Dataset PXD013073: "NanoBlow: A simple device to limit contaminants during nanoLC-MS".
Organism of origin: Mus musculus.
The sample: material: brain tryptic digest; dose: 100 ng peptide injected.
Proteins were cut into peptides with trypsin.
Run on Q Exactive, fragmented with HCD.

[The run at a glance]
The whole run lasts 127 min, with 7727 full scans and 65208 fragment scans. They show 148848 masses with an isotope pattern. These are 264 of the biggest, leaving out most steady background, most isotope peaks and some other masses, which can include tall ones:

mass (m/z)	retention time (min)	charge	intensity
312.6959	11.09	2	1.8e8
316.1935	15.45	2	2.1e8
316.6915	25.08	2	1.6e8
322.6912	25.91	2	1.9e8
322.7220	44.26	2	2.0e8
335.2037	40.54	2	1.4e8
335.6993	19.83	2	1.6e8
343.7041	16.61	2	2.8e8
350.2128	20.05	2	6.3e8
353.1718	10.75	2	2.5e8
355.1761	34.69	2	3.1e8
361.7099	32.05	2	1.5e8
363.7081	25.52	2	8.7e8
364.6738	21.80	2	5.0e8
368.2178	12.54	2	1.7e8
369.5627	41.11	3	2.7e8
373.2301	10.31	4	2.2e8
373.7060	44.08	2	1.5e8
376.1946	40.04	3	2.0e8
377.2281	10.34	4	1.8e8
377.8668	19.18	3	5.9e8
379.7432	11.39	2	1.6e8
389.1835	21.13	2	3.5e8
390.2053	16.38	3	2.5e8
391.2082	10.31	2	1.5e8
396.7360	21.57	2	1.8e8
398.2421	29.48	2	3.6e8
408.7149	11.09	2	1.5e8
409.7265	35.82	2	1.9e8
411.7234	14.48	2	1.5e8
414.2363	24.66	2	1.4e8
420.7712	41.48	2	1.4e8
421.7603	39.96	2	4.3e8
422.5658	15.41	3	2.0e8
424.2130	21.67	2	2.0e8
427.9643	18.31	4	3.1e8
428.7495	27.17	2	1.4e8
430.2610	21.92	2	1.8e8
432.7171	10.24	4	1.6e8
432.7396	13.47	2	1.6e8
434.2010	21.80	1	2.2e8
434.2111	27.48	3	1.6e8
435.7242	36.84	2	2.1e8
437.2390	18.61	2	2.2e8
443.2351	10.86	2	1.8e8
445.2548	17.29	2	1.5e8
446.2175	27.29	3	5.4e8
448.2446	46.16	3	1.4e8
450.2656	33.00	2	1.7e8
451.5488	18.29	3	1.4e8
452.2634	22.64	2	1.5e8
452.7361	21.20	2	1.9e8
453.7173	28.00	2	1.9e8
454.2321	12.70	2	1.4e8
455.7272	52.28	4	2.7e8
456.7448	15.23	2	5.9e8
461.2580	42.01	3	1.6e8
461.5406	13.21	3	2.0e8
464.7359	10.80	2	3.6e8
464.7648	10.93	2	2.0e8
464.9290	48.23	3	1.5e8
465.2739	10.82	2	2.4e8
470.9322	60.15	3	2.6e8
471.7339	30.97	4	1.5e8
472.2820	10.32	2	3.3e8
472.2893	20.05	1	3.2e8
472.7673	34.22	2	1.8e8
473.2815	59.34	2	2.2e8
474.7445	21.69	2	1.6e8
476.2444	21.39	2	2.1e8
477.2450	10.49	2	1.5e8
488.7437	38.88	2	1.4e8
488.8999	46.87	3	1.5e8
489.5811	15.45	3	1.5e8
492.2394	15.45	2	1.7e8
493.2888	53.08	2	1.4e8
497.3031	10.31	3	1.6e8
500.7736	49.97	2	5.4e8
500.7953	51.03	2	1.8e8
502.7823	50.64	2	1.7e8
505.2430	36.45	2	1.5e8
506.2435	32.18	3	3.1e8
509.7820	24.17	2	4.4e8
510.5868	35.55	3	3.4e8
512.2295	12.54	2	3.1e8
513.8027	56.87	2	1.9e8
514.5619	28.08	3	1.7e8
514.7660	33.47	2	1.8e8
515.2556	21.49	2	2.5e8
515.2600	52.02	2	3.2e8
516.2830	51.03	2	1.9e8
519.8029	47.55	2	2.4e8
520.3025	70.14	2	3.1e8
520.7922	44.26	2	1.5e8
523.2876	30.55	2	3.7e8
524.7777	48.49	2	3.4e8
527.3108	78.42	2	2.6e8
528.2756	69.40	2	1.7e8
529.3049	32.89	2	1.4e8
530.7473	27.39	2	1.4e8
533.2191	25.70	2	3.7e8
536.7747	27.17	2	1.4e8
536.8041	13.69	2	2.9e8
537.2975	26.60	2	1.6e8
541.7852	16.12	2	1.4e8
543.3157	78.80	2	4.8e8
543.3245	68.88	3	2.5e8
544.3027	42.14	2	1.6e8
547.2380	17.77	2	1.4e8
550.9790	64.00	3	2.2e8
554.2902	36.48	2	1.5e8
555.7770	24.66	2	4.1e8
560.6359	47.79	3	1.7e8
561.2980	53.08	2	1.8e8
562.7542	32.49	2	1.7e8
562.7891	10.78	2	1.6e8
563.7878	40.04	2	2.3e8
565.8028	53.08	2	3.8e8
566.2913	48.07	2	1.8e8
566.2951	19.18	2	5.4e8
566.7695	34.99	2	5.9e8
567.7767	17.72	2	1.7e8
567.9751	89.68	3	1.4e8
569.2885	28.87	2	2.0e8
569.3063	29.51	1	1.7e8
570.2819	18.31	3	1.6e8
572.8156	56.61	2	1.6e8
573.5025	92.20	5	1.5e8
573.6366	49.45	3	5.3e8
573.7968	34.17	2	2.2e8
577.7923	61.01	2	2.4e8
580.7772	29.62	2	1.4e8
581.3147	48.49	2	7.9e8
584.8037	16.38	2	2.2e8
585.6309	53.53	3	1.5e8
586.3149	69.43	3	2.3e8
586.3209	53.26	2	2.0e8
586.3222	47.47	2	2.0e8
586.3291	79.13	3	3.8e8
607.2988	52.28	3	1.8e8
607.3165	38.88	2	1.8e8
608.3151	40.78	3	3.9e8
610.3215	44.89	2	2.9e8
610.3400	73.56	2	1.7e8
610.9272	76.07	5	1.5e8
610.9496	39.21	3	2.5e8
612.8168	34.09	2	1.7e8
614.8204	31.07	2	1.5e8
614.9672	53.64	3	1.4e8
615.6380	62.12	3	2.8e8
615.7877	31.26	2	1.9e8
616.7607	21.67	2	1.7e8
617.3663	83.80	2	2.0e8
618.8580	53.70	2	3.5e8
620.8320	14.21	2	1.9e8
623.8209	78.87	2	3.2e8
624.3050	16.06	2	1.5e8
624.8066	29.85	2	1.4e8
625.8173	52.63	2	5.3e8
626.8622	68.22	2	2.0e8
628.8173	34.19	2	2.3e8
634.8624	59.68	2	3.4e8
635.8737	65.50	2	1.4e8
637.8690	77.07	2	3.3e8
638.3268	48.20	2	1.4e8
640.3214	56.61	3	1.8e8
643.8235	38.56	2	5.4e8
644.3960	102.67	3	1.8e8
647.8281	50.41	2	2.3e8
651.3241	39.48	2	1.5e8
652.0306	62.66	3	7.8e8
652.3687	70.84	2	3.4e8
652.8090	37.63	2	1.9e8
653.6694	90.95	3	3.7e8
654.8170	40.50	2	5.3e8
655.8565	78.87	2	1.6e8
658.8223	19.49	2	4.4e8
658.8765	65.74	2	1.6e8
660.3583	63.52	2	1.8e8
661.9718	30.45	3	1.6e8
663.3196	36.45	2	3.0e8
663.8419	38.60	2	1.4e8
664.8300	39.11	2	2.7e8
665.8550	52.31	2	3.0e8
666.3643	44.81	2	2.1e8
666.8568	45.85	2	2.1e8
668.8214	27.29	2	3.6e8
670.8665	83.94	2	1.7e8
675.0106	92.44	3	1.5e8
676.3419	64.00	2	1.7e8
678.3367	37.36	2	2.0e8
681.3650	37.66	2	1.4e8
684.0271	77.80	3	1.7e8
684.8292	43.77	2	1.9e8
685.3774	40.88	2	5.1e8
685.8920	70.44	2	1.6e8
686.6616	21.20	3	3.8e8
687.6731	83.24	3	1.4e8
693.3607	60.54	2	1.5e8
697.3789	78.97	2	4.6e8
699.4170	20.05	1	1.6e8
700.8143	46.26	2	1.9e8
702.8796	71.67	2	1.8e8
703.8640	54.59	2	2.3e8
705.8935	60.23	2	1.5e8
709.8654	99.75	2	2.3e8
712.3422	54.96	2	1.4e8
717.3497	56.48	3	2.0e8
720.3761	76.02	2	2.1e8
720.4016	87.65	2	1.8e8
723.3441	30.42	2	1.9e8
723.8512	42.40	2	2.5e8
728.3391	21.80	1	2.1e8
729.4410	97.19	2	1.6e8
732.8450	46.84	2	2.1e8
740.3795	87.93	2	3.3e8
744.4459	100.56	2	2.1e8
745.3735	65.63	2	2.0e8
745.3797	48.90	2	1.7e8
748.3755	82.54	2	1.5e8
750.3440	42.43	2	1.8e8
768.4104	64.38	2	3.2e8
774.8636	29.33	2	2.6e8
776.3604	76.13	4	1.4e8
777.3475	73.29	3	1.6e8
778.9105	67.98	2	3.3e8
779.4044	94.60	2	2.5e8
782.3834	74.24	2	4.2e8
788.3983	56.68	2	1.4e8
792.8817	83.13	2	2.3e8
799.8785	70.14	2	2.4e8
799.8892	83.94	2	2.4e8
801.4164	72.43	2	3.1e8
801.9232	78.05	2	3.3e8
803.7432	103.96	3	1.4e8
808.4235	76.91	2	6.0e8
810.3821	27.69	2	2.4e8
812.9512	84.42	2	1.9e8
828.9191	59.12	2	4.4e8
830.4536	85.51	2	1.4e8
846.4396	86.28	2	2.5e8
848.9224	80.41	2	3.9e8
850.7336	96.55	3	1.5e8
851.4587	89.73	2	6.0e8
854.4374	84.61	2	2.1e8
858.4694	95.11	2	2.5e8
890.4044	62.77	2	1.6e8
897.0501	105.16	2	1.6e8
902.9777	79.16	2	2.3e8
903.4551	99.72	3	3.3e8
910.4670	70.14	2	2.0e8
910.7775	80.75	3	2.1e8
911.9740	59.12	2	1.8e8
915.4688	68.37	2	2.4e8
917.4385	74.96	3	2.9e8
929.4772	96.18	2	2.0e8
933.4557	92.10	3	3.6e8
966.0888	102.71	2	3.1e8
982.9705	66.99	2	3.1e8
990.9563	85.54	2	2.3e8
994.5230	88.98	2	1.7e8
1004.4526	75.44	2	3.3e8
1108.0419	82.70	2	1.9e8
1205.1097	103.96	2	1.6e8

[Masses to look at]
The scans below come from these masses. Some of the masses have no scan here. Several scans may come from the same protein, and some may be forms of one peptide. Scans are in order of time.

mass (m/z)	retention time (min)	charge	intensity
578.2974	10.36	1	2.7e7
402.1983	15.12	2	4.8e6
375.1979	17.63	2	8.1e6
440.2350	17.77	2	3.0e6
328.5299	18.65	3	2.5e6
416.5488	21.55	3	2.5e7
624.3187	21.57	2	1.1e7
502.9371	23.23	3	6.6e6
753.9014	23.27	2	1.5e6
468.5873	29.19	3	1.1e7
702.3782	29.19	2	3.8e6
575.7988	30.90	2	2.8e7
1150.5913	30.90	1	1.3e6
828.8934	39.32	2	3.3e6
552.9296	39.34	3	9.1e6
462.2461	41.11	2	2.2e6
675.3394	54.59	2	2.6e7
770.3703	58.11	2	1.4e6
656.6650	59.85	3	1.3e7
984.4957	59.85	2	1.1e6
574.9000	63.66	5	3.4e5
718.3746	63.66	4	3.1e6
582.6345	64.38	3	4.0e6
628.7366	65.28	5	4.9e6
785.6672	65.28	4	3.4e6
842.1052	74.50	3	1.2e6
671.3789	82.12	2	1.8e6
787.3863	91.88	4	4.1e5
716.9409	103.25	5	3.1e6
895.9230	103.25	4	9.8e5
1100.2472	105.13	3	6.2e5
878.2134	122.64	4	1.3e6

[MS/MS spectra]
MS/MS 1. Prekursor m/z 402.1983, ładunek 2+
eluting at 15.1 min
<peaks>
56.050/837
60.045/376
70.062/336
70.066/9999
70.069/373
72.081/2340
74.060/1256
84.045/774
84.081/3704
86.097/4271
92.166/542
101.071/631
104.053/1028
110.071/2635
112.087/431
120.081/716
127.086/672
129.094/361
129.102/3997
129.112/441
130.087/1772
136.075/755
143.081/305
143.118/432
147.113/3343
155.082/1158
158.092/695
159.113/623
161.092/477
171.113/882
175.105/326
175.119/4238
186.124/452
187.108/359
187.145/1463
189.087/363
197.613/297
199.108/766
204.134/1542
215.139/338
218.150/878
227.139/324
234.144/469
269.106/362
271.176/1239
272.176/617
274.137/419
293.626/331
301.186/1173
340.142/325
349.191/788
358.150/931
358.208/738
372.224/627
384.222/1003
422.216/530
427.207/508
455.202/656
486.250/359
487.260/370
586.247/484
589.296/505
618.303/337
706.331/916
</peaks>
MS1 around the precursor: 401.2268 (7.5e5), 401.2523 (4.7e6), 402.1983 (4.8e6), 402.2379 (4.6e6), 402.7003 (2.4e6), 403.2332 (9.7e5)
Fragment matches:
147.11  y1 +K
218.15  y2 +A
349.19  y3 +M
486.25  y4 +H
706.33  y6 +GY
155.08  b2 +PG
455.20  b4 +YH
586.25  b5 +M
293.63  b5^2
129.10  y1-H2O
130.09  y1-NH3
127.09  a2
427.21  a4
340.14  HMA internal
358.15  GYH internal
70.07  P immonium
84.08  K-NH3 immonium
104.05  M immonium
110.07  H immonium
136.08  Y immonium
Peptide candidates:
1. PGYHMAK: 0.99
Protein: Glycogen phosphorylase, brain form (Pygb, Q8CI94) (or a close relative)

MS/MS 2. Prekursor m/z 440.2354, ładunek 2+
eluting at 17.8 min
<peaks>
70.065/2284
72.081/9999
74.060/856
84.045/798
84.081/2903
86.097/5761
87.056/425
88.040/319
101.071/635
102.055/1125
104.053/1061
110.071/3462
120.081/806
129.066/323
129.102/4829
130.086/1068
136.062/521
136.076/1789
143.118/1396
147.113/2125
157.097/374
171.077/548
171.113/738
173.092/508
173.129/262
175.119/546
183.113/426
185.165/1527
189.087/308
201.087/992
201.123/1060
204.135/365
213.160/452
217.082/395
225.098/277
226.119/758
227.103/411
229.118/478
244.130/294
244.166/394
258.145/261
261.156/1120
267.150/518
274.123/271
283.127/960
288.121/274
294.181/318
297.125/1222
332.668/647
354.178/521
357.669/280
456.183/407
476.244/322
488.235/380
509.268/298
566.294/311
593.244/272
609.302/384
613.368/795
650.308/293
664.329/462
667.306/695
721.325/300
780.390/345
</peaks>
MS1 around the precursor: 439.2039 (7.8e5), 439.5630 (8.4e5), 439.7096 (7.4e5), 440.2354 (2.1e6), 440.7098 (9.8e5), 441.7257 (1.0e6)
Fragment matches:
147.11  y1 +K
261.16  y2 +N
667.31  y5 +ENY
780.39  y6 +L
213.16  b2 +VL
129.10  y1-H2O
130.09  y1-NH3
244.13  y2-NH3
185.17  a2
72.08  V immonium
84.05  E-H2O immonium
84.08  K-NH3 immonium
86.10  L/I immonium
87.06  N immonium
102.06  E immonium
136.08  Y immonium
Peptide candidates:
1. VLENYNK: 0.95
Protein: Diacylglycerol lipase-alpha (Dagla, Q6WQJ1)

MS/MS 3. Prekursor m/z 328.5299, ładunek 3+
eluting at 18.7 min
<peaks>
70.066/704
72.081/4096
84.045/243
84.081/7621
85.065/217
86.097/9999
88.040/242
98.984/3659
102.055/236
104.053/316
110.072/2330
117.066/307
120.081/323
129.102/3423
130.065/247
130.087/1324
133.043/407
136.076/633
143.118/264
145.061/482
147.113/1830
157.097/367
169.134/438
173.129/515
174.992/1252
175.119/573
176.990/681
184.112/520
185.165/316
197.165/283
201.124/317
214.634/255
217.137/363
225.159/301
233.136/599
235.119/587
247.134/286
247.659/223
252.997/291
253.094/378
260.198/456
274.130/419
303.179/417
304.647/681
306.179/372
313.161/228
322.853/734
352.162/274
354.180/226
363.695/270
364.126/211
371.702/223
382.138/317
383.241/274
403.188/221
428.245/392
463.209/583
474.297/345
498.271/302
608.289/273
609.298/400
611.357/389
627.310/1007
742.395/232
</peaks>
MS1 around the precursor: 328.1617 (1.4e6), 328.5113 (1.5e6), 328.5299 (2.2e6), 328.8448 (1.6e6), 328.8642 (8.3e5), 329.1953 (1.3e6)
Fragment matches:
147.11  y1 +K
260.20  y2 +I
474.30  y4 +DV
611.36  y5 +H
306.18  y5^2
742.40  y6 +M
371.70  y6^2
428.25  y7^2 +I
313.16  b5^2
129.10  y1-H2O
130.09  y1-NH3
225.16  b2-NH3
247.13  b4-NH3^2
608.29  b5-NH3
304.65  b5-NH3^2
354.18  b6-NH3^2
322.85  parent-NH3^3
253.09  HD internal
352.16  HDV internal
72.08  V immonium
84.08  K-NH3 immonium
86.10  L/I immonium
88.04  D immonium
104.05  M immonium
110.07  H immonium
Peptide candidates:
1. KIMHDVIK: 0.99
Protein: Syntaxin-binding protein 1 (Stxbp1, O08599)

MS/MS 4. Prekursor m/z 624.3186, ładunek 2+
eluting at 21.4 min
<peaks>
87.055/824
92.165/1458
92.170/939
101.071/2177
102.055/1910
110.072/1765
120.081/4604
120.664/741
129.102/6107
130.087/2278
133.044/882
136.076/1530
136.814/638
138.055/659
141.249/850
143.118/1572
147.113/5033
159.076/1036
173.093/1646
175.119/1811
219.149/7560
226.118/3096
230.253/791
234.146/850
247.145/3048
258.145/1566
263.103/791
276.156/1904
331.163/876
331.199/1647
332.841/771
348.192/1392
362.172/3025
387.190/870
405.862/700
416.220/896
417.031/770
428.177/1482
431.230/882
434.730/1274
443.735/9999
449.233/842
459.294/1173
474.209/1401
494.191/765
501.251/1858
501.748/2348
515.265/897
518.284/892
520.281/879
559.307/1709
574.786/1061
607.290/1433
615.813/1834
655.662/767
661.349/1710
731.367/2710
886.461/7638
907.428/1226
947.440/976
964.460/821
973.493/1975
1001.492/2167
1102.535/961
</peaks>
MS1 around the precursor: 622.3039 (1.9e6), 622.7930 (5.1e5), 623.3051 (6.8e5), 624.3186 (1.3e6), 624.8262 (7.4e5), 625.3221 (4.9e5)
Fragment matches:
147.11  y1 +K
234.15  y2 +S
331.20  y3 +P
459.29  y4 +K
661.35  y6 +SD
886.46  y8 +PQ
443.74  y8^2
1001.49  y9 +D
501.25  y9^2
574.79  y10^2 +F
247.15  b2 +VF
362.17  b3 +D
129.10  y1-H2O
130.09  y1-NH3
434.73  y8-H2O^2
219.15  a2
615.81  parent-NH3^2
226.12  PQ internal
263.10  FD internal
331.16  SDK internal
428.18  DPQS internal
101.07  Q immonium
120.08  F immonium
501.75  y9^2 iso1
Peptide candidates:
1. VFDPQSDKPSK: 0.99
Protein: Actin-related protein 2/3 complex subunit 3 (Arpc3, Q9JM76)

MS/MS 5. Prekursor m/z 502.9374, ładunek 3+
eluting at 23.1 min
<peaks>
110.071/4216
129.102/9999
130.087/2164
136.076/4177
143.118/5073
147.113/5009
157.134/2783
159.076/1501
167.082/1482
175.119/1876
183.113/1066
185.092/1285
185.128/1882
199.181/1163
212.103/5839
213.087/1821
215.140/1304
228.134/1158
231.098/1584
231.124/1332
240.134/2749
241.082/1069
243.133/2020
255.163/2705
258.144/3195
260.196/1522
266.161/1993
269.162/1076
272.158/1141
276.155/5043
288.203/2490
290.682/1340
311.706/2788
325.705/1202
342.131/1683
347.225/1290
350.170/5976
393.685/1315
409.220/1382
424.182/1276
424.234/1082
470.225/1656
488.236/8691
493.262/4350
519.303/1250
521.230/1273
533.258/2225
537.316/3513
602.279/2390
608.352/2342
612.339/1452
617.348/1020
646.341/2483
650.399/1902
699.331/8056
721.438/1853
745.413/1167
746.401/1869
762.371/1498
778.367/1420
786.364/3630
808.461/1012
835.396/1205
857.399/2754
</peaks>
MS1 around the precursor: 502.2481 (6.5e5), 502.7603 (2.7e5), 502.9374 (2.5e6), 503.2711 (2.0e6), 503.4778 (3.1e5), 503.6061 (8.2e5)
Fragment matches:
147.11  y1 +K
276.16  y2 +E
488.24  y4 +PD
602.28  y5 +N
699.33  y6 +P
350.17  y6^2
786.36  y7 +S
393.69  y7^2
857.40  y8 +A
266.16  b2 +KH
424.23  b4 +SA
537.32  b5 +I
269.16  b5^2
650.40  b6 +L
325.71  b6^2
721.44  b7 +A
808.46  b8 +S
129.10  y1-H2O
130.09  y1-NH3
258.14  y2-H2O
470.23  y4-H2O
519.30  b5-H2O
157.13  AI-CO internal
159.08  SA internal
167.08  SP-H2O internal
185.09  SP internal
185.13  AI internal
212.10  PN internal
213.09  PD internal
272.16  SAI internal
342.13  PDE internal
409.22  HSAI internal
424.18  PNPD internal
110.07  H immonium
Peptide candidates:
1. KHSAILASPNPDEK: 0.99
Protein: Syntaxin-1A (Stx1a, O35526)

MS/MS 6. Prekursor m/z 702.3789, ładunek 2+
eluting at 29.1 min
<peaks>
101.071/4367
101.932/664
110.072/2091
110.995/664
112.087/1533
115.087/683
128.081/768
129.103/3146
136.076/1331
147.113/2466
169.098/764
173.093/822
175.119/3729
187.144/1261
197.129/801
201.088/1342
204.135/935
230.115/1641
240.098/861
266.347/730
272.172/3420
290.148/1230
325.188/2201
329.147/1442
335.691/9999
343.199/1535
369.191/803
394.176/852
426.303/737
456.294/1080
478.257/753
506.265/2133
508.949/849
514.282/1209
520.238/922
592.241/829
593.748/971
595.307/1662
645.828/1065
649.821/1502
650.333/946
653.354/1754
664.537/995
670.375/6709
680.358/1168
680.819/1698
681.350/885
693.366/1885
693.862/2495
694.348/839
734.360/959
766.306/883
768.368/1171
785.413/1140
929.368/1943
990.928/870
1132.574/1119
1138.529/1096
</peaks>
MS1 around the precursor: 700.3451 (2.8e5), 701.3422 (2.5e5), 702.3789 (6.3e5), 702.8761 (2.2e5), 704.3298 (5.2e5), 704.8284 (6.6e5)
Fragment matches:
175.12  y1 +R
272.17  y2 +P
670.38  y6
335.69  y6^2
595.31  y10^2
645.83  y11^2 +T
343.20  b3 +LTQ
506.27  b4 +Y
1132.57  b10
653.35  y6-NH3
768.37  y7-NH3
197.13  b2-H2O
325.19  b3-H2O
187.14  a2
693.37  parent-H2O^2
693.86  parent-NH3^2
230.12  TQ internal
520.24  QYID internal
101.07  Q immonium
112.09  R-NH3 immonium
136.08  Y immonium
Peptide candidates:
1. LTQYIDGQGRPR: 0.99
Protein: Calcium/calmodulin-dependent protein kinase type II subunit beta (Camk2b, P28652) (or a close relative)

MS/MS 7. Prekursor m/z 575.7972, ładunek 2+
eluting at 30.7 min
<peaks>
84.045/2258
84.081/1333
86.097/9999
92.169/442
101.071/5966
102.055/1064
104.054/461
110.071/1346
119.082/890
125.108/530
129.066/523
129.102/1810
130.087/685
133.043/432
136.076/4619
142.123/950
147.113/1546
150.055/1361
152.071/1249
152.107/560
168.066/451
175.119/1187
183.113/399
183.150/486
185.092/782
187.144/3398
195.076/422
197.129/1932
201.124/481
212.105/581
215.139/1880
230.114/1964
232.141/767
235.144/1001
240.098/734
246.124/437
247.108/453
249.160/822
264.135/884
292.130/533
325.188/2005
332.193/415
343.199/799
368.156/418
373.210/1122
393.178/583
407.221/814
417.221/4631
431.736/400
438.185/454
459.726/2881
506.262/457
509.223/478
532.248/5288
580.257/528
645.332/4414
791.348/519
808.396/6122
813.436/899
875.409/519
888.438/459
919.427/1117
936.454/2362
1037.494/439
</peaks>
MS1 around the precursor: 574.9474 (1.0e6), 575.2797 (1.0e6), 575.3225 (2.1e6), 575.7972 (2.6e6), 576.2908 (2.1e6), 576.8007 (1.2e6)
Against scan 6, this peptide measures about 253.16 Da lighter. Shared peaks include scan 6's b3, b4 and y1. Shifted by that mass: that scan's y6 to 417.22 (y4 here).
Fragment matches:
175.12  y1 +R
232.14  y2 +G
417.22  y4 +GQ
532.25  y5 +D
645.33  y6 +I
808.40  y7 +Y
936.45  y8 +Q
1037.49  y9 +T
215.14  b2 +LT
343.20  b3 +Q
506.26  b4 +Y
919.43  y8-NH3
459.73  y8-H2O^2
197.13  b2-H2O
325.19  b3-H2O
187.14  a2
212.11  TQ-H2O internal
230.11  TQ internal
264.14  QY-CO internal
292.13  QY internal
393.18  TQY internal
84.05  Q-NH3 immonium
86.10  L/I immonium
101.07  Q immonium
136.08  Y immonium
Peptide candidates:
1. LTQYIDGQGR: 0.99
Protein: Calcium/calmodulin-dependent protein kinase type II subunit beta (Camk2b, P28652) (or a close relative)

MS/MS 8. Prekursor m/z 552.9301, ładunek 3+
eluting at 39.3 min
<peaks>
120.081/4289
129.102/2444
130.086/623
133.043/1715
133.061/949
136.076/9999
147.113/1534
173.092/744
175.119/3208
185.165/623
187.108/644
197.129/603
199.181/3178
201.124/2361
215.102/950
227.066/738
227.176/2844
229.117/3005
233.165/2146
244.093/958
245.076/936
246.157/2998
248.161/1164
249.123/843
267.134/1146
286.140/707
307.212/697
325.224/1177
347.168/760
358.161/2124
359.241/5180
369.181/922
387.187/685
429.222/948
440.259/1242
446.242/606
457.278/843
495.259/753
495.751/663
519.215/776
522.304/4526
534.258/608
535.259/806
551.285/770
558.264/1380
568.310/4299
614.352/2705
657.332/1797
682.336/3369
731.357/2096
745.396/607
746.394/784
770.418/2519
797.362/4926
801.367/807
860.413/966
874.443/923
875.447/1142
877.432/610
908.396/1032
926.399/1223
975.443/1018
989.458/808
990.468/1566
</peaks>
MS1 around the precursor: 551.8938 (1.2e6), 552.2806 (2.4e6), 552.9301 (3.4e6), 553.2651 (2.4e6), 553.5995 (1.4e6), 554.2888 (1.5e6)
Fragment matches:
175.12  y1 +R
246.16  y2 +A
359.24  y3 +L
522.30  y4 +Y
682.34  y5 +C[+57.0215]
797.36  y6 +D
926.40  y7 +E
325.22  b3 +KPV
568.31  b5 +DQ
860.41  b7 +YE
975.44  b8 +D
908.40  y7-H2O
307.21  b3-H2O
551.29  b5-NH3
187.11  VD-CO internal
197.13  PV internal
215.10  VD internal
227.07  ED-H2O internal
244.09  DQ internal
245.08  ED internal
133.04  C(cam) immonium
136.08  Y immonium
Peptide candidates:
1. KPVDQYEDC[+57.0215]YLAR: 0.99
Protein: Serotransferrin (Tf, Q921I1)
Looks chimeric with: IDEMPEAAVK, charge 2, m/z 551.78; its peaks: y1 147.11, b2 229.12, b3 358.16, y6 614.35, y7 745.40, y9 989.46

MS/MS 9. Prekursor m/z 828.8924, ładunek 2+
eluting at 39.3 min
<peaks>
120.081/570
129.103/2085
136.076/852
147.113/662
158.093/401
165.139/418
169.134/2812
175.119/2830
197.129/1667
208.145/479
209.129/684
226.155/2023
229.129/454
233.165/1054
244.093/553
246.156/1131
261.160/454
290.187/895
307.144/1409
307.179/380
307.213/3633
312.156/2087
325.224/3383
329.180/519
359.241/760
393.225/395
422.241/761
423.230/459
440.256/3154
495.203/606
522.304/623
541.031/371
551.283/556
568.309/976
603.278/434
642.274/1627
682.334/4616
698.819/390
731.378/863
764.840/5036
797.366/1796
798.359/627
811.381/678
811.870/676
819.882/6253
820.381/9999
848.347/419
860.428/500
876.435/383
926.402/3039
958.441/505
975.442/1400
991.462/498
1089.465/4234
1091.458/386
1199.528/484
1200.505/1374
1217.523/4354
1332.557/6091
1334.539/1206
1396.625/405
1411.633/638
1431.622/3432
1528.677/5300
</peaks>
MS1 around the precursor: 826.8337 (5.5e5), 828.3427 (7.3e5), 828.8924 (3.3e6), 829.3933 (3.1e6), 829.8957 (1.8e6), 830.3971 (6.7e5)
Same neutral mass as scan 8, at another charge and at about the same time. The peaks in common include scan 8's b8, y1, y2, y3, y4, y5, y6 and y7.
Fragment matches:
175.12  y1 +R
246.16  y2 +A
359.24  y3 +L
522.30  y4 +Y
682.33  y5 +C[+57.0215]
797.37  y6 +D
926.40  y7 +E
1089.47  y8 +Y
1217.52  y9 +Q
1332.56  y10 +D
1431.62  y11 +V
1528.68  y12 +P
764.84  y12^2
226.16  b2 +KP
325.22  b3 +V
568.31  b5 +DQ
731.38  b6 +Y
975.44  b8 +ED
1411.63  b11 +C[+57.0215]YL
158.09  y1-NH3
229.13  y2-NH3
1200.51  y9-NH3
208.15  b2-H2O
209.13  b2-NH3
307.21  b3-H2O
422.24  b4-H2O
551.28  b5-NH3
819.88  parent-H2O^2
820.38  parent-NH3^2
169.13  PV-CO internal
197.13  PV internal
244.09  DQ internal
312.16  PVD internal
603.28  PVDQY internal
136.08  Y immonium
Peptide candidates:
1. KPVDQYEDC[+57.0215]YLAR: 0.99
Protein: Serotransferrin (Tf, Q921I1)

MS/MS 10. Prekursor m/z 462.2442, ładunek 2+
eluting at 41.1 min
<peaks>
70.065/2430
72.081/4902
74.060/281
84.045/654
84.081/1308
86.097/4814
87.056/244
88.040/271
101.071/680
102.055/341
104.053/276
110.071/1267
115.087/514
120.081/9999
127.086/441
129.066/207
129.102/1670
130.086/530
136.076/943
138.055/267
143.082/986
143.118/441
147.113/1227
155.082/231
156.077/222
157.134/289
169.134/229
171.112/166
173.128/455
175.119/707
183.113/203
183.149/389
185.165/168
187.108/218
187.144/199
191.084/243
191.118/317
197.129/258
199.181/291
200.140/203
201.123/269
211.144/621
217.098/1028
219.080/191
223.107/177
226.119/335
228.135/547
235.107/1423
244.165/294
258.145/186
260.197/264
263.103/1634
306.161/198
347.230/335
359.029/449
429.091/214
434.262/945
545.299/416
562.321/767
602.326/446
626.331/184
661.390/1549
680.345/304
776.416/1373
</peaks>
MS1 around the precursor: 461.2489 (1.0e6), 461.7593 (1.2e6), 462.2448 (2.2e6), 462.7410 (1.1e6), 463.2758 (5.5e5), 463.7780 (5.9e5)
Fragment matches:
147.11  y1 +K
260.20  y2 +L
347.23  y3 +S
434.26  y4 +S
562.32  y5 +Q
661.39  y6 +V
776.42  y7 +D
263.10  b2 +FD
129.10  y1-H2O
130.09  y1-NH3
545.30  y5-NH3
235.11  a2
173.13  SL-CO internal
183.11  SL-H2O internal
200.14  VQ-CO internal
201.12  SL internal
228.14  VQ internal
72.08  V immonium
84.05  Q-NH3 immonium
84.08  K-NH3 immonium
86.10  L/I immonium
88.04  D immonium
101.07  Q immonium
120.08  F immonium
Peptide candidates:
1. FDVQSSLK: 0.99
Protein: Tripeptidyl-peptidase 2 (Tpp2, Q64514)

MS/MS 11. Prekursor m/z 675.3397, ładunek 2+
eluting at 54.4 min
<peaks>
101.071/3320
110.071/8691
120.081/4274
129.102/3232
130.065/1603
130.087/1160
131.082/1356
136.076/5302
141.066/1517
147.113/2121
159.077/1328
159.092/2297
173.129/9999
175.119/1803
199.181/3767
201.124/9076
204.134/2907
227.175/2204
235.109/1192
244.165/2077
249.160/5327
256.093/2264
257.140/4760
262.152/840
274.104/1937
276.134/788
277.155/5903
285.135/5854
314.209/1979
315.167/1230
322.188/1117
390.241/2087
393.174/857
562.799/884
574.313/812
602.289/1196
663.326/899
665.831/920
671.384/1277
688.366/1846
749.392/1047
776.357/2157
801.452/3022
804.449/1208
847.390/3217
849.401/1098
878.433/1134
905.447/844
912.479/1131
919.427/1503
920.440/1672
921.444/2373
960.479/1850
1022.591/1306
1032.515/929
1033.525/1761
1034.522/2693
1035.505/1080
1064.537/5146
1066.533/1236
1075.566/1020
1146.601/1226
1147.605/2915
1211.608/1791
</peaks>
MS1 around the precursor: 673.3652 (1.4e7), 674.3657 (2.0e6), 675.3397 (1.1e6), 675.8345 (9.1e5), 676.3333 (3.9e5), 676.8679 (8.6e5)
Fragment matches:
147.11  y1 +K
204.13  y2 +G
574.31  y5 +QLE
688.37  y6 +N
801.45  y7 +L
159.08  b2 +GT
274.10  b3 +D
776.36  b7
129.10  y1-H2O
130.09  y1-NH3
315.17  y3-H2O
912.48  y8-NH3
141.07  b2-H2O
256.09  b3-H2O
131.08  a2
101.07  Q immonium
120.08  F immonium
Peptide candidates:
1. GTDFQLNQLEGK: 0.99
Protein: Serotransferrin (Tf, Q921I1)
Looks chimeric with: HFSVEGQLEFR, charge 2, m/z 674.84; its peaks: y1 175.12, b2 285.14, y2 322.19, y6 749.39, y7 878.43, y9 1064.54, y10 1211.61

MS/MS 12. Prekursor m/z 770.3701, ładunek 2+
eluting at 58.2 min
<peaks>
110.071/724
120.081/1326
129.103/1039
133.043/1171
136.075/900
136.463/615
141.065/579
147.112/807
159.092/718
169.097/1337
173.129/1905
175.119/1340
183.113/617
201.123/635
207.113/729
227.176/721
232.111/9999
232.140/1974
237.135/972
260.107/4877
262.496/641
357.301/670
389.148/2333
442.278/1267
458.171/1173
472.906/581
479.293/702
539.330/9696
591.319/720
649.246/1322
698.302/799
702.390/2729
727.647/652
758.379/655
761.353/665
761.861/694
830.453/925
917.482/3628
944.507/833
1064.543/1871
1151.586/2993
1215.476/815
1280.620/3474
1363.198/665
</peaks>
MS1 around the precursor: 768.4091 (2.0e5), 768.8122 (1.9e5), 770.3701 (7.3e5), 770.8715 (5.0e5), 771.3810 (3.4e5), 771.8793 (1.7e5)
Fragment matches:
175.12  y1 +R
232.14  y2 +G
442.28  y4 +PL
539.33  y5 +P
702.39  y6 +Y
830.45  y7 +Q
917.48  y8 +S
1064.54  y9 +F
1151.59  y10 +S
1280.62  y11 +E
260.11  b2 +C[+57.0215]V
389.15  b3 +E
458.17  b4-H2O
133.04  a1
232.11  a2
761.35  parent-H2O^2
761.86  parent-NH3^2
120.08  F immonium
136.08  Y immonium
Peptide candidates:
1. C[+57.0215]VESFSQYPPLGR: 0.99
Protein: Elongation factor 1-alpha 2 (Eef1a2, P62631)

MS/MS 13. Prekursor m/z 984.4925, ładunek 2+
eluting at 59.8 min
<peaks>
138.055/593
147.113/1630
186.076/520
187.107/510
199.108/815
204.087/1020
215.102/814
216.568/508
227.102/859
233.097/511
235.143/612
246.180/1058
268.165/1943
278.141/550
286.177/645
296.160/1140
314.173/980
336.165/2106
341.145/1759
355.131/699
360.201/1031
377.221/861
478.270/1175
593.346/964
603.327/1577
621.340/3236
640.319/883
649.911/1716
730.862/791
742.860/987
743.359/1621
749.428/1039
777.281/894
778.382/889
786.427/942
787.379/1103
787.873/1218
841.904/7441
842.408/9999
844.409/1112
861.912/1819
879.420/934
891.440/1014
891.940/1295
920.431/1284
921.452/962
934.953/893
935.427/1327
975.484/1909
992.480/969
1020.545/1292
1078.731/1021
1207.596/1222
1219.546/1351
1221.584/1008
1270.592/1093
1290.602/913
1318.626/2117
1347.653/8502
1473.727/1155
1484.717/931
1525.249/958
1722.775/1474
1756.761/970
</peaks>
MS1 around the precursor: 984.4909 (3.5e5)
Fragment matches:
147.11  y1 +K
246.18  y2 +V
377.22  y3 +M
478.27  y4 +T
749.43  y7 +ASL
1020.55  y10 +VGD
1347.65  y13 +PDD
1484.72  y14 +H
742.86  y14^2
841.90  y16^2 +PT
891.44  y17^2 +V
934.95  y18^2 +S
187.11  b2 +VS
286.18  b3 +V
621.34  b6 +PTH
1219.55  b12
1290.60  b13 +A
1722.78  b17
861.91  b17^2
360.20  y3-NH3
268.17  b3-H2O
603.33  b6-H2O
787.38  b16-H2O^2
975.48  parent-H2O^2
199.11  PT internal
215.10  DV internal
233.10  TM internal
336.17  PTH internal
743.36  y14^2 iso1
842.41  y16^2 iso1
891.94  y17^2 iso1
Peptide candidates:
1. VSVPTHPDDVGDASLTMVK: 0.99
Protein: Versican core protein (Vcan, Q62059)

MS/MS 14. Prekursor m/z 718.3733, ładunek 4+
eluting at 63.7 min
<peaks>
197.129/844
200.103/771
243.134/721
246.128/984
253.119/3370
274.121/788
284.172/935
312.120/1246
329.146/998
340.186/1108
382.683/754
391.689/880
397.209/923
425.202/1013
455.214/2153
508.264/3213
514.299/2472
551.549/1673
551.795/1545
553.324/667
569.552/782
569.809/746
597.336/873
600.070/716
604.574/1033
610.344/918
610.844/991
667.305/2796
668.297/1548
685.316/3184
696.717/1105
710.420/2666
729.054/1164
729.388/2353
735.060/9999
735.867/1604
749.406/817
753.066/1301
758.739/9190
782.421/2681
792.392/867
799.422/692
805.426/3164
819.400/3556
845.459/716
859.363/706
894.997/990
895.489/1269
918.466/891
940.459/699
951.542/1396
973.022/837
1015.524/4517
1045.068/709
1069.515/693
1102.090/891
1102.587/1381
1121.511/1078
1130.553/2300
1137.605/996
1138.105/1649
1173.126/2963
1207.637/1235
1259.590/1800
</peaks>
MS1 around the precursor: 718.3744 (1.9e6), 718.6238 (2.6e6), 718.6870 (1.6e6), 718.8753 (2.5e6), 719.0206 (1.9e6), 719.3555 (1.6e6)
Fragment matches:
253.12  y2 +AY
553.32  b10^2
610.34  b11^2 +N
845.46  b15^2
895.00  b16^2 +V
951.54  b17^2 +I
696.72  b19^3 +GE
1102.09  b20^2 +D
735.06  b20^3
1137.61  b21^2 +A
758.74  b21^3
1173.13  b22^2 +A
782.42  b22^3
610.84  b11^2 iso1
1102.59  b20^2 iso1
1138.11  b21^2 iso1
Peptide candidates:
1. NSKPIHTTILNPHVHVIGEDAAC[+57.0215]IAY: 0.90
Protein: Calcium/calmodulin-dependent protein kinase type II subunit beta (Camk2b, P28652) (or a close relative)

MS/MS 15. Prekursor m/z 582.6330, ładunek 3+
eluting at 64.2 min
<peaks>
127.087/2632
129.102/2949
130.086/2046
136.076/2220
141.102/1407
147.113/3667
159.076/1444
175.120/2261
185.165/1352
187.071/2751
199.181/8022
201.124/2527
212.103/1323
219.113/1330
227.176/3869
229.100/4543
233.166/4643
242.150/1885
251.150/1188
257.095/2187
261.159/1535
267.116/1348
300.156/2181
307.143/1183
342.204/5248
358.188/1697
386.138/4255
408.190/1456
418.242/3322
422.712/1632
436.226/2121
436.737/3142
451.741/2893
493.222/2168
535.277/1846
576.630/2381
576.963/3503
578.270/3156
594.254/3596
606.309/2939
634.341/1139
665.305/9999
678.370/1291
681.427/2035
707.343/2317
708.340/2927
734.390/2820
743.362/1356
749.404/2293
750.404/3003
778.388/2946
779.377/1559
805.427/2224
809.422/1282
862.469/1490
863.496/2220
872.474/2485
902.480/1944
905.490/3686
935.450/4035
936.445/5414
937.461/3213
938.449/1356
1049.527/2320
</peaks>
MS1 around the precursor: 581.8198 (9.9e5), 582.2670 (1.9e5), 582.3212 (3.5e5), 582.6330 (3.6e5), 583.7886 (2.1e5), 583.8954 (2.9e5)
Fragment matches:
147.11  y1 +K
261.16  y2 +N
422.71  y6^2
809.42  y13^2
805.43  b7
902.48  b8 +P
451.74  b8^2
743.36  b12^2
129.10  y1-H2O
130.09  y1-NH3
576.63  parent-H2O^3
576.96  parent-NH3^3
136.08  Y immonium
Peptide candidates:
1. QHVEPLTPPWHYNK: 0.40
Protein: Isoform 3 of H(+)/Cl(-) exchange transporter 3 (Clcn3, P51791-3), if the peptide is right

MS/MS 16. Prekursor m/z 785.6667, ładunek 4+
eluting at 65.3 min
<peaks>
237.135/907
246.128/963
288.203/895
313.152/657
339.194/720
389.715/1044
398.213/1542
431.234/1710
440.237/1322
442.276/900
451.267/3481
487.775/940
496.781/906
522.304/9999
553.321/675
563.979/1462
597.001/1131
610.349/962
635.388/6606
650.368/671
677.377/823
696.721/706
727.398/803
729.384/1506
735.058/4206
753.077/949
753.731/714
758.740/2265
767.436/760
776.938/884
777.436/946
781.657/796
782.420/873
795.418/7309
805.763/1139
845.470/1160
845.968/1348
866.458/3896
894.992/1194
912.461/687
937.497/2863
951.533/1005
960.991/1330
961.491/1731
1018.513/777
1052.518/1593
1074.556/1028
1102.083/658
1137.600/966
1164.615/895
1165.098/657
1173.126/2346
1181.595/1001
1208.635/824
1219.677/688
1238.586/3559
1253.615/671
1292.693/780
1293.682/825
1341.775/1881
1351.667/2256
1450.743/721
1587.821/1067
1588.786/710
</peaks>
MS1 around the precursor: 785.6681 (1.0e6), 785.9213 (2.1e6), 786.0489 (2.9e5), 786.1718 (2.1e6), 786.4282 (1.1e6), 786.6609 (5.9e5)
Compared with scan 14, this peptide measures about 269.17 Da heavier. Recurring here: that scan's b17^2, b19^3, b20^2, b20^3, b21^2, b21^3, b22^2 and b22^3. Moved by the same mass: scan 14's y2 to 522.30 (y4 here).
Fragment matches:
288.20  y2 +IR
451.27  y3 +Y
522.30  y4 +A
635.39  y5 +I
795.42  y6 +C[+57.0215]
398.21  y6^2
866.46  y7 +A
937.50  y8 +A
1052.52  y9 +D
1238.59  y11 +GE
1351.67  y12 +I
1450.74  y13 +V
1587.82  y14 +H
912.46  y16^2 +HV
960.99  y17^2 +P
1074.56  y19^2 +LN
677.38  b6
339.19  b6^2
389.72  b7^2 +T
440.24  b8^2 +T
496.78  b9^2 +I
553.32  b10^2 +L
1219.68  b11 +N
610.35  b11^2
727.40  b13^2 +PH
776.94  b14^2 +V
845.47  b15^2 +H
563.98  b15^3
894.99  b16^2 +V
597.00  b16^3
951.53  b17^2 +I
696.72  b19^3 +GE
1102.08  b20^2 +D
735.06  b20^3
1137.60  b21^2 +A
758.74  b21^3
1173.13  b22^2 +A
782.42  b22^3
313.15  b3-NH3
431.23  b8-H2O^2
487.78  b9-H2O^2
650.37  b12-NH3^2
1164.62  b22-NH3^2
237.14  HV internal
777.44  b14^2 iso1
845.97  b15^2 iso1
961.49  y17^2 iso1
Peptide candidates:
1. NSKPIHTTILNPHVHVIGEDAAC[+57.0215]IAYIR: 0.99
Protein: Calcium/calmodulin-dependent protein kinase type II subunit beta (Camk2b, P28652) (or a close relative)

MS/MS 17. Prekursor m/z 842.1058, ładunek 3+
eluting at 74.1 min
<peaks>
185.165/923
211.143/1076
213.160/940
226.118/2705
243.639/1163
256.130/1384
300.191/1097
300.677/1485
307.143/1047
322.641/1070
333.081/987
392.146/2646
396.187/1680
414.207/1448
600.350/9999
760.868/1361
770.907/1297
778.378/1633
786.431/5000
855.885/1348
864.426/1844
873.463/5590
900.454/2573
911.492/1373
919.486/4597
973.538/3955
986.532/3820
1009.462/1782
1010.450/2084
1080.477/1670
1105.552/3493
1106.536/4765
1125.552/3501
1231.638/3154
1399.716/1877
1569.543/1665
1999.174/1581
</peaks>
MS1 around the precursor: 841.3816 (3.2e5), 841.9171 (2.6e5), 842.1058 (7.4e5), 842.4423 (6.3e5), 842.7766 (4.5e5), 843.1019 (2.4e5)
Fragment matches:
600.35  y6
300.68  y6^2
786.43  y7 +W
873.46  y8 +S
986.53  y9 +L
1231.64  y12 +SSA
1399.72  y14 +PA
213.16  b2 +IV
300.19  b3 +S
900.45  b9
1125.55  b11 +PQ
243.64  y5-NH3^2
185.17  a2
211.14  PI internal
226.12  PQ internal
256.13  PAS internal
Peptide candidates:
1. IVSAGEQQSPQPASSALSWPITGGR: 0.90
Protein: Lethal(2) giant larvae protein homolog 1 (Llgl1, Q80Y17)

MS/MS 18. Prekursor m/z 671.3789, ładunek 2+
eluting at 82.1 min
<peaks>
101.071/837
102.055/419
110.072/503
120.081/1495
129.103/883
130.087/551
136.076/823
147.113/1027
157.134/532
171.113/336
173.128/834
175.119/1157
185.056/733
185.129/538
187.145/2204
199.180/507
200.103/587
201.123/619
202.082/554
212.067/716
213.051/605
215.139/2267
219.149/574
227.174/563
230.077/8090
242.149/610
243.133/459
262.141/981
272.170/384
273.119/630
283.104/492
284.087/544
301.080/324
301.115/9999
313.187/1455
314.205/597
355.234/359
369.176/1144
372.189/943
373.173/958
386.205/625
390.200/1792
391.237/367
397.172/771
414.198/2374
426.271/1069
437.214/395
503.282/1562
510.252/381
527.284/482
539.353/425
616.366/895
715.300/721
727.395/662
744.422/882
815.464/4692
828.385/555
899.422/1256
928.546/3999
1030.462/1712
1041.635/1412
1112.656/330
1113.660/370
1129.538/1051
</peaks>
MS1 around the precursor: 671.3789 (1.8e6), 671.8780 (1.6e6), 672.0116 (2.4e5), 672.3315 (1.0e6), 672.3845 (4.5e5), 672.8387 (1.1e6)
Fragment matches:
147.11  y1 +K
262.14  y2 +D
390.20  y3 +Q
503.28  y4 +I
616.37  y5 +L
744.42  y6 +Q
815.46  y7 +A
928.55  y8 +L
1041.64  y9 +L
1112.66  y10 +A
230.08  b2 +DN
301.12  b3 +A
414.20  b4 +L
527.28  b5 +L
129.10  y1-H2O
130.09  y1-NH3
372.19  y3-H2O
373.17  y3-NH3
727.40  y6-NH3
212.07  b2-H2O
213.05  b2-NH3
283.10  b3-H2O
284.09  b3-NH3
397.17  b4-NH3
510.25  b5-NH3
202.08  a2
273.12  a3
386.21  a4
157.13  AL-CO internal
185.13  AL internal
199.18  LL-CO internal
200.10  AQ internal
227.17  LL internal
242.15  QL internal
313.19  LAQ internal
355.23  QLI internal
426.27  LLAQ internal
101.07  Q immonium
1113.66  y10 iso1
Peptide candidates:
1. DNALLAQLIQDK: 0.99
Protein: Syntaxin-binding protein 1 (Stxbp1, O08599)

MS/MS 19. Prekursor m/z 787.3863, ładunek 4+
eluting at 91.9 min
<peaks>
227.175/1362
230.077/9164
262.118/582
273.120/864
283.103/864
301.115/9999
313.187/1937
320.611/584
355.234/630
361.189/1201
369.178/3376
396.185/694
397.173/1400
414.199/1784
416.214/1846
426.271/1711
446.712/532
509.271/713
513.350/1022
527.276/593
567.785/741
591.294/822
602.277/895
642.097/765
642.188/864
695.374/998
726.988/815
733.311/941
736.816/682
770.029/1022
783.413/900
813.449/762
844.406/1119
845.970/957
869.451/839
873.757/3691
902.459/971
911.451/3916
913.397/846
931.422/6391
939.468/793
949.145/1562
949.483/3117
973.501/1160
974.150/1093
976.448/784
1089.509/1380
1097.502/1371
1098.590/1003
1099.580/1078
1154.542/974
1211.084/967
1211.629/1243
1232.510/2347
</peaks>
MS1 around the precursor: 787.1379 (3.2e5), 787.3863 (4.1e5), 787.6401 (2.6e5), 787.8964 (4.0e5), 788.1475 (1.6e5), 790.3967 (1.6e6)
Fragment matches:
416.21  y4
602.28  y6 +GE
733.31  y7 +M
931.42  y9 +PT
1232.51  y12 +ADD
1097.50  y20^2
873.76  y24^3
911.45  y25^3 +L
949.15  y26^3 +L
230.08  b2 +DN
301.12  b3 +A
414.20  b4 +L
527.28  b5 +L
283.10  b3-H2O
396.19  b4-H2O
397.17  b4-NH3
509.27  b5-H2O
273.12  a3
227.18  LL internal
313.19  LAQ internal
355.23  QLI internal
426.27  LLAQ internal
949.48  y26^3 iso1
Peptide candidates:
1. DNALLAQLIQDKLDAYKADDPTMGEGPDK with an M+1 precursor: 0.40
2. DNALLAQ[+0.9840]LIQDKLDAYKADDPTMGEGPDK: 0.20
3. DNALLAQLIQ[+0.9840]DKLDAYKADDPTMGEGPDK: 0.15
Protein: Syntaxin-binding protein 1 (Stxbp1, O08599), if the peptide is right

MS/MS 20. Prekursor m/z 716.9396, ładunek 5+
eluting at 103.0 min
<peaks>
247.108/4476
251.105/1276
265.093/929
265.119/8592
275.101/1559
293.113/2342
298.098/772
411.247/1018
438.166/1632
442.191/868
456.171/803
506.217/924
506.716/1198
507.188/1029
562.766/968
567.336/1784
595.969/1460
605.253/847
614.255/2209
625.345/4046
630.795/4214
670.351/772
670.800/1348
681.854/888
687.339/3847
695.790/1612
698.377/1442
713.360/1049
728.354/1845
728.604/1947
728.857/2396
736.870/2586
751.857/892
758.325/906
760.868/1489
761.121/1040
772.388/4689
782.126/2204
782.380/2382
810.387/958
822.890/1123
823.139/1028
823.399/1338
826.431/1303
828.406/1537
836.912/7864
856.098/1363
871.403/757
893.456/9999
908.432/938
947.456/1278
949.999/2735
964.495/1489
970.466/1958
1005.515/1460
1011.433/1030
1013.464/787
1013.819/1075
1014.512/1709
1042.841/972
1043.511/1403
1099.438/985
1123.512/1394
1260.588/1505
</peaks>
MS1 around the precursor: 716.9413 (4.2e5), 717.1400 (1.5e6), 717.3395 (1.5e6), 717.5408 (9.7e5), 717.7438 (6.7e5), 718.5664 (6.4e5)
Fragment matches:
411.25  y3 +VHR
567.34  y5 +GV
698.38  y6 +M
826.43  y7 +Q
1123.51  y9 +C[+57.0215]H
1260.59  y10 +H
630.80  y10^2
687.34  y11^2 +L
736.87  y12^2 +V
772.39  y13^2 +A
836.91  y14^2 +E
893.46  y15^2 +L
595.97  y15^3
950.00  y16^2 +I
970.47  y25^3
293.11  b2 +EY
456.17  b3 +Y
728.35  y12-NH3^2
828.41  y14-NH3^2
1005.52  y17-NH3^2
275.10  b2-H2O
438.17  b3-H2O
265.12  a2
251.11  YS internal
298.10  HC[+57.0215] internal
728.86  y12-NH3^2 iso1
Peptide candidates:
1. EYYSEADASHC[+57.0215]IQQILEAVLHC[+57.0215]HQMGVVHR: 0.99
Protein: Calcium/calmodulin-dependent protein kinase type II subunit beta (Camk2b, P28652) (or a close relative)

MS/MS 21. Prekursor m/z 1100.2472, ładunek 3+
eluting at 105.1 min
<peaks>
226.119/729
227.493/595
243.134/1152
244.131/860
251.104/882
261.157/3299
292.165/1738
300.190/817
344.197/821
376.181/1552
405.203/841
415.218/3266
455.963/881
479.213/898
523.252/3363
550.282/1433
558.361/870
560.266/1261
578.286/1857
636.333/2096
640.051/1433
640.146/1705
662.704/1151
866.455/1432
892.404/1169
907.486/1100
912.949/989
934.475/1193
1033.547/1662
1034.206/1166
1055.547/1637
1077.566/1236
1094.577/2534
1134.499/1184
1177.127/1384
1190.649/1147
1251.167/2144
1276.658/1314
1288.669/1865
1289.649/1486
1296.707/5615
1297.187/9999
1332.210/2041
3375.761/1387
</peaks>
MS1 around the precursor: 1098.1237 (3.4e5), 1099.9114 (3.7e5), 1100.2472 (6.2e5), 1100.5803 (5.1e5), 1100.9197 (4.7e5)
Fragment matches:
261.16  y2 +NK
376.18  y3 +D
523.25  y4 +F
636.33  y5 +I
1077.57  y9
1190.65  y10 +I
1297.19  y22^2
1033.55  y26^3
300.19  b3 +SIV
415.22  b4 +D
578.29  b5 +Y
934.48  b16^2
1332.21  b23^2
244.13  y2-NH3
1288.67  y22-NH3^2
560.27  b5-H2O
1094.58  parent-NH3^3
243.13  LE internal
292.17  YK internal
Peptide candidates:
1. SIVDYKPSLDLLEQ[+0.9840]QHQLIQEALIFDNK: 0.40
2. SIVDYKPSLDLLEQQ[+0.9840]HQLIQEALIFDNK: 0.35
Protein: Alpha-actinin-4 (Actn4, P57780), if the peptide is right

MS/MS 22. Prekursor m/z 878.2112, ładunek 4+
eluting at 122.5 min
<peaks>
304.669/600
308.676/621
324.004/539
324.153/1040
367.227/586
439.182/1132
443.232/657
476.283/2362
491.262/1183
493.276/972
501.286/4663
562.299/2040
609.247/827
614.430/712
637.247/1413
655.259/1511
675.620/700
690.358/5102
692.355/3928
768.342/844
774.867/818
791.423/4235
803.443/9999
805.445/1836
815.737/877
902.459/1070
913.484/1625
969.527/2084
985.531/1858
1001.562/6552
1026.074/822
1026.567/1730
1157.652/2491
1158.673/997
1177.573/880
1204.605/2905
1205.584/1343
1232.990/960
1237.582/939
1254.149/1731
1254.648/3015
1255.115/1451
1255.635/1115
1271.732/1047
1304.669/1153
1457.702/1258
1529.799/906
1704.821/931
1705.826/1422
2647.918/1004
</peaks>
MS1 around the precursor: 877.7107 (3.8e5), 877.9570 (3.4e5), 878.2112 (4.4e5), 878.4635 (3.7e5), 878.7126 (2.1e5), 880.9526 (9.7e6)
Fragment matches:
476.28  y4
692.36  y6 +TD
791.42  y7 +V
1001.56  y9 +PI
501.29  y9^2
1157.65  y11 +GV
969.53  y18^2
1026.07  y19^2 +I
1304.67  y24^2
902.46  y25^3 +P
493.28  b4
805.45  b7 +AQI
324.15  PPE internal
439.18  PPED internal
655.26  PPEDSE internal
1026.57  y19^2 iso1
Peptide candidates:
1. LIQ[+0.9840]HAQIPPEDSEIITNMAHLGVPIVTDSTLR: 0.55
2. LIQHAQIPPEDSEIITNMAHLGVPIVTDSTLR with an M+1 precursor: 0.25
Protein: Syntaxin-binding protein 1 (Stxbp1, O08599), if the peptide is right

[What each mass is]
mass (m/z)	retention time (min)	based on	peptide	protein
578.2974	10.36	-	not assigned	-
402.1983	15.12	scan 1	PGYHMAK	Pygb (or a close relative)
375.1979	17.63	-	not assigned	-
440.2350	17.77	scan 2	VLENYNK	Dagla
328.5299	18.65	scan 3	KIMHDVIK	Stxbp1
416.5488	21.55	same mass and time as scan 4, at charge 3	VFDPQSDKPSK	Arpc3
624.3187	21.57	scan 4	VFDPQSDKPSK	Arpc3
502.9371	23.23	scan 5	KHSAILASPNPDEK	Stx1a
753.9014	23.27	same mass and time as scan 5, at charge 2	KHSAILASPNPDEK	Stx1a
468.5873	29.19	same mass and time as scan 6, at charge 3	LTQYIDGQGRPR	Camk2b (or a close relative)
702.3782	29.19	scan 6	LTQYIDGQGRPR	Camk2b (or a close relative)
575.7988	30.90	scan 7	LTQYIDGQGR	Camk2b (or a close relative)
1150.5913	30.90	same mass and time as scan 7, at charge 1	LTQYIDGQGR	Camk2b (or a close relative)
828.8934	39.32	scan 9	KPVDQYEDC[+57.0215]YLAR	Tf
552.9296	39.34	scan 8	KPVDQYEDC[+57.0215]YLAR	Tf
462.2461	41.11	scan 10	FDVQSSLK	Tpp2
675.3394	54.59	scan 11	GTDFQLNQLEGK	Tf
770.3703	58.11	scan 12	C[+57.0215]VESFSQYPPLGR	Eef1a2
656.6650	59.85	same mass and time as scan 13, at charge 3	VSVPTHPDDVGDASLTMVK	Vcan
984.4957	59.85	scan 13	VSVPTHPDDVGDASLTMVK	Vcan
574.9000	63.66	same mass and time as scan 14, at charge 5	NSKPIHTTILNPHVHVIGEDAAC[+57.0215]IAY	Camk2b (or a close relative)
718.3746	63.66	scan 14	NSKPIHTTILNPHVHVIGEDAAC[+57.0215]IAY	Camk2b (or a close relative)
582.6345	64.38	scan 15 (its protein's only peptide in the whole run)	QHVEPLTPPWHYNK (only a guess)	Clcn3, if the peptide is right (rests on one peptide)
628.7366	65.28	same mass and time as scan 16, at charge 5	NSKPIHTTILNPHVHVIGEDAAC[+57.0215]IAYIR	Camk2b (or a close relative)
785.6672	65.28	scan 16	NSKPIHTTILNPHVHVIGEDAAC[+57.0215]IAYIR	Camk2b (or a close relative)
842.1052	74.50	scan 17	IVSAGEQQSPQPASSALSWPITGGR	Llgl1
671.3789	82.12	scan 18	DNALLAQLIQDK	Stxbp1
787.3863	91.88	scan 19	DNALLAQLIQDKLDAYKADDPTMGEGPDK with an M+1 precursor (only a guess)	Stxbp1, if the peptide is right
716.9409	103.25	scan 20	EYYSEADASHC[+57.0215]IQQILEAVLHC[+57.0215]HQMGVVHR	Camk2b (or a close relative)
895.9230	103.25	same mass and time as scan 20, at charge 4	EYYSEADASHC[+57.0215]IQQILEAVLHC[+57.0215]HQMGVVHR	Camk2b (or a close relative)
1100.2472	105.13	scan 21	SIVDYKPSLDLLEQ[+0.9840]QHQLIQEALIFDNK (only a guess)	Actn4, if the peptide is right
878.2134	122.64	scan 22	LIQ[+0.9840]HAQIPPEDSEIITNMAHLGVPIVTDSTLR (uncertain)	Stxbp1, if the peptide is right

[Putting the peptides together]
- Scans 3 and 18: 2 peptides of Syntaxin-binding protein 1 (Stxbp1, O08599). These scans cover residues 13-20 and 197-208 of its 594 residues. Scans 19 and 22 may belong here too.
- Scans 6, 7, 14, 16 and 20: 5 peptides of Calcium/calmodulin-dependent protein kinase type II subunit beta (Camk2b, P28652). These scans cover residues 106-135 and 470-509 of its 542 residues. Each could also come from a close relative.
- Scans 8, 9 and 11: 2 peptides of Serotransferrin (Tf, Q921I1). These scans cover residues 123-134 and 252-264 of its 697 residues.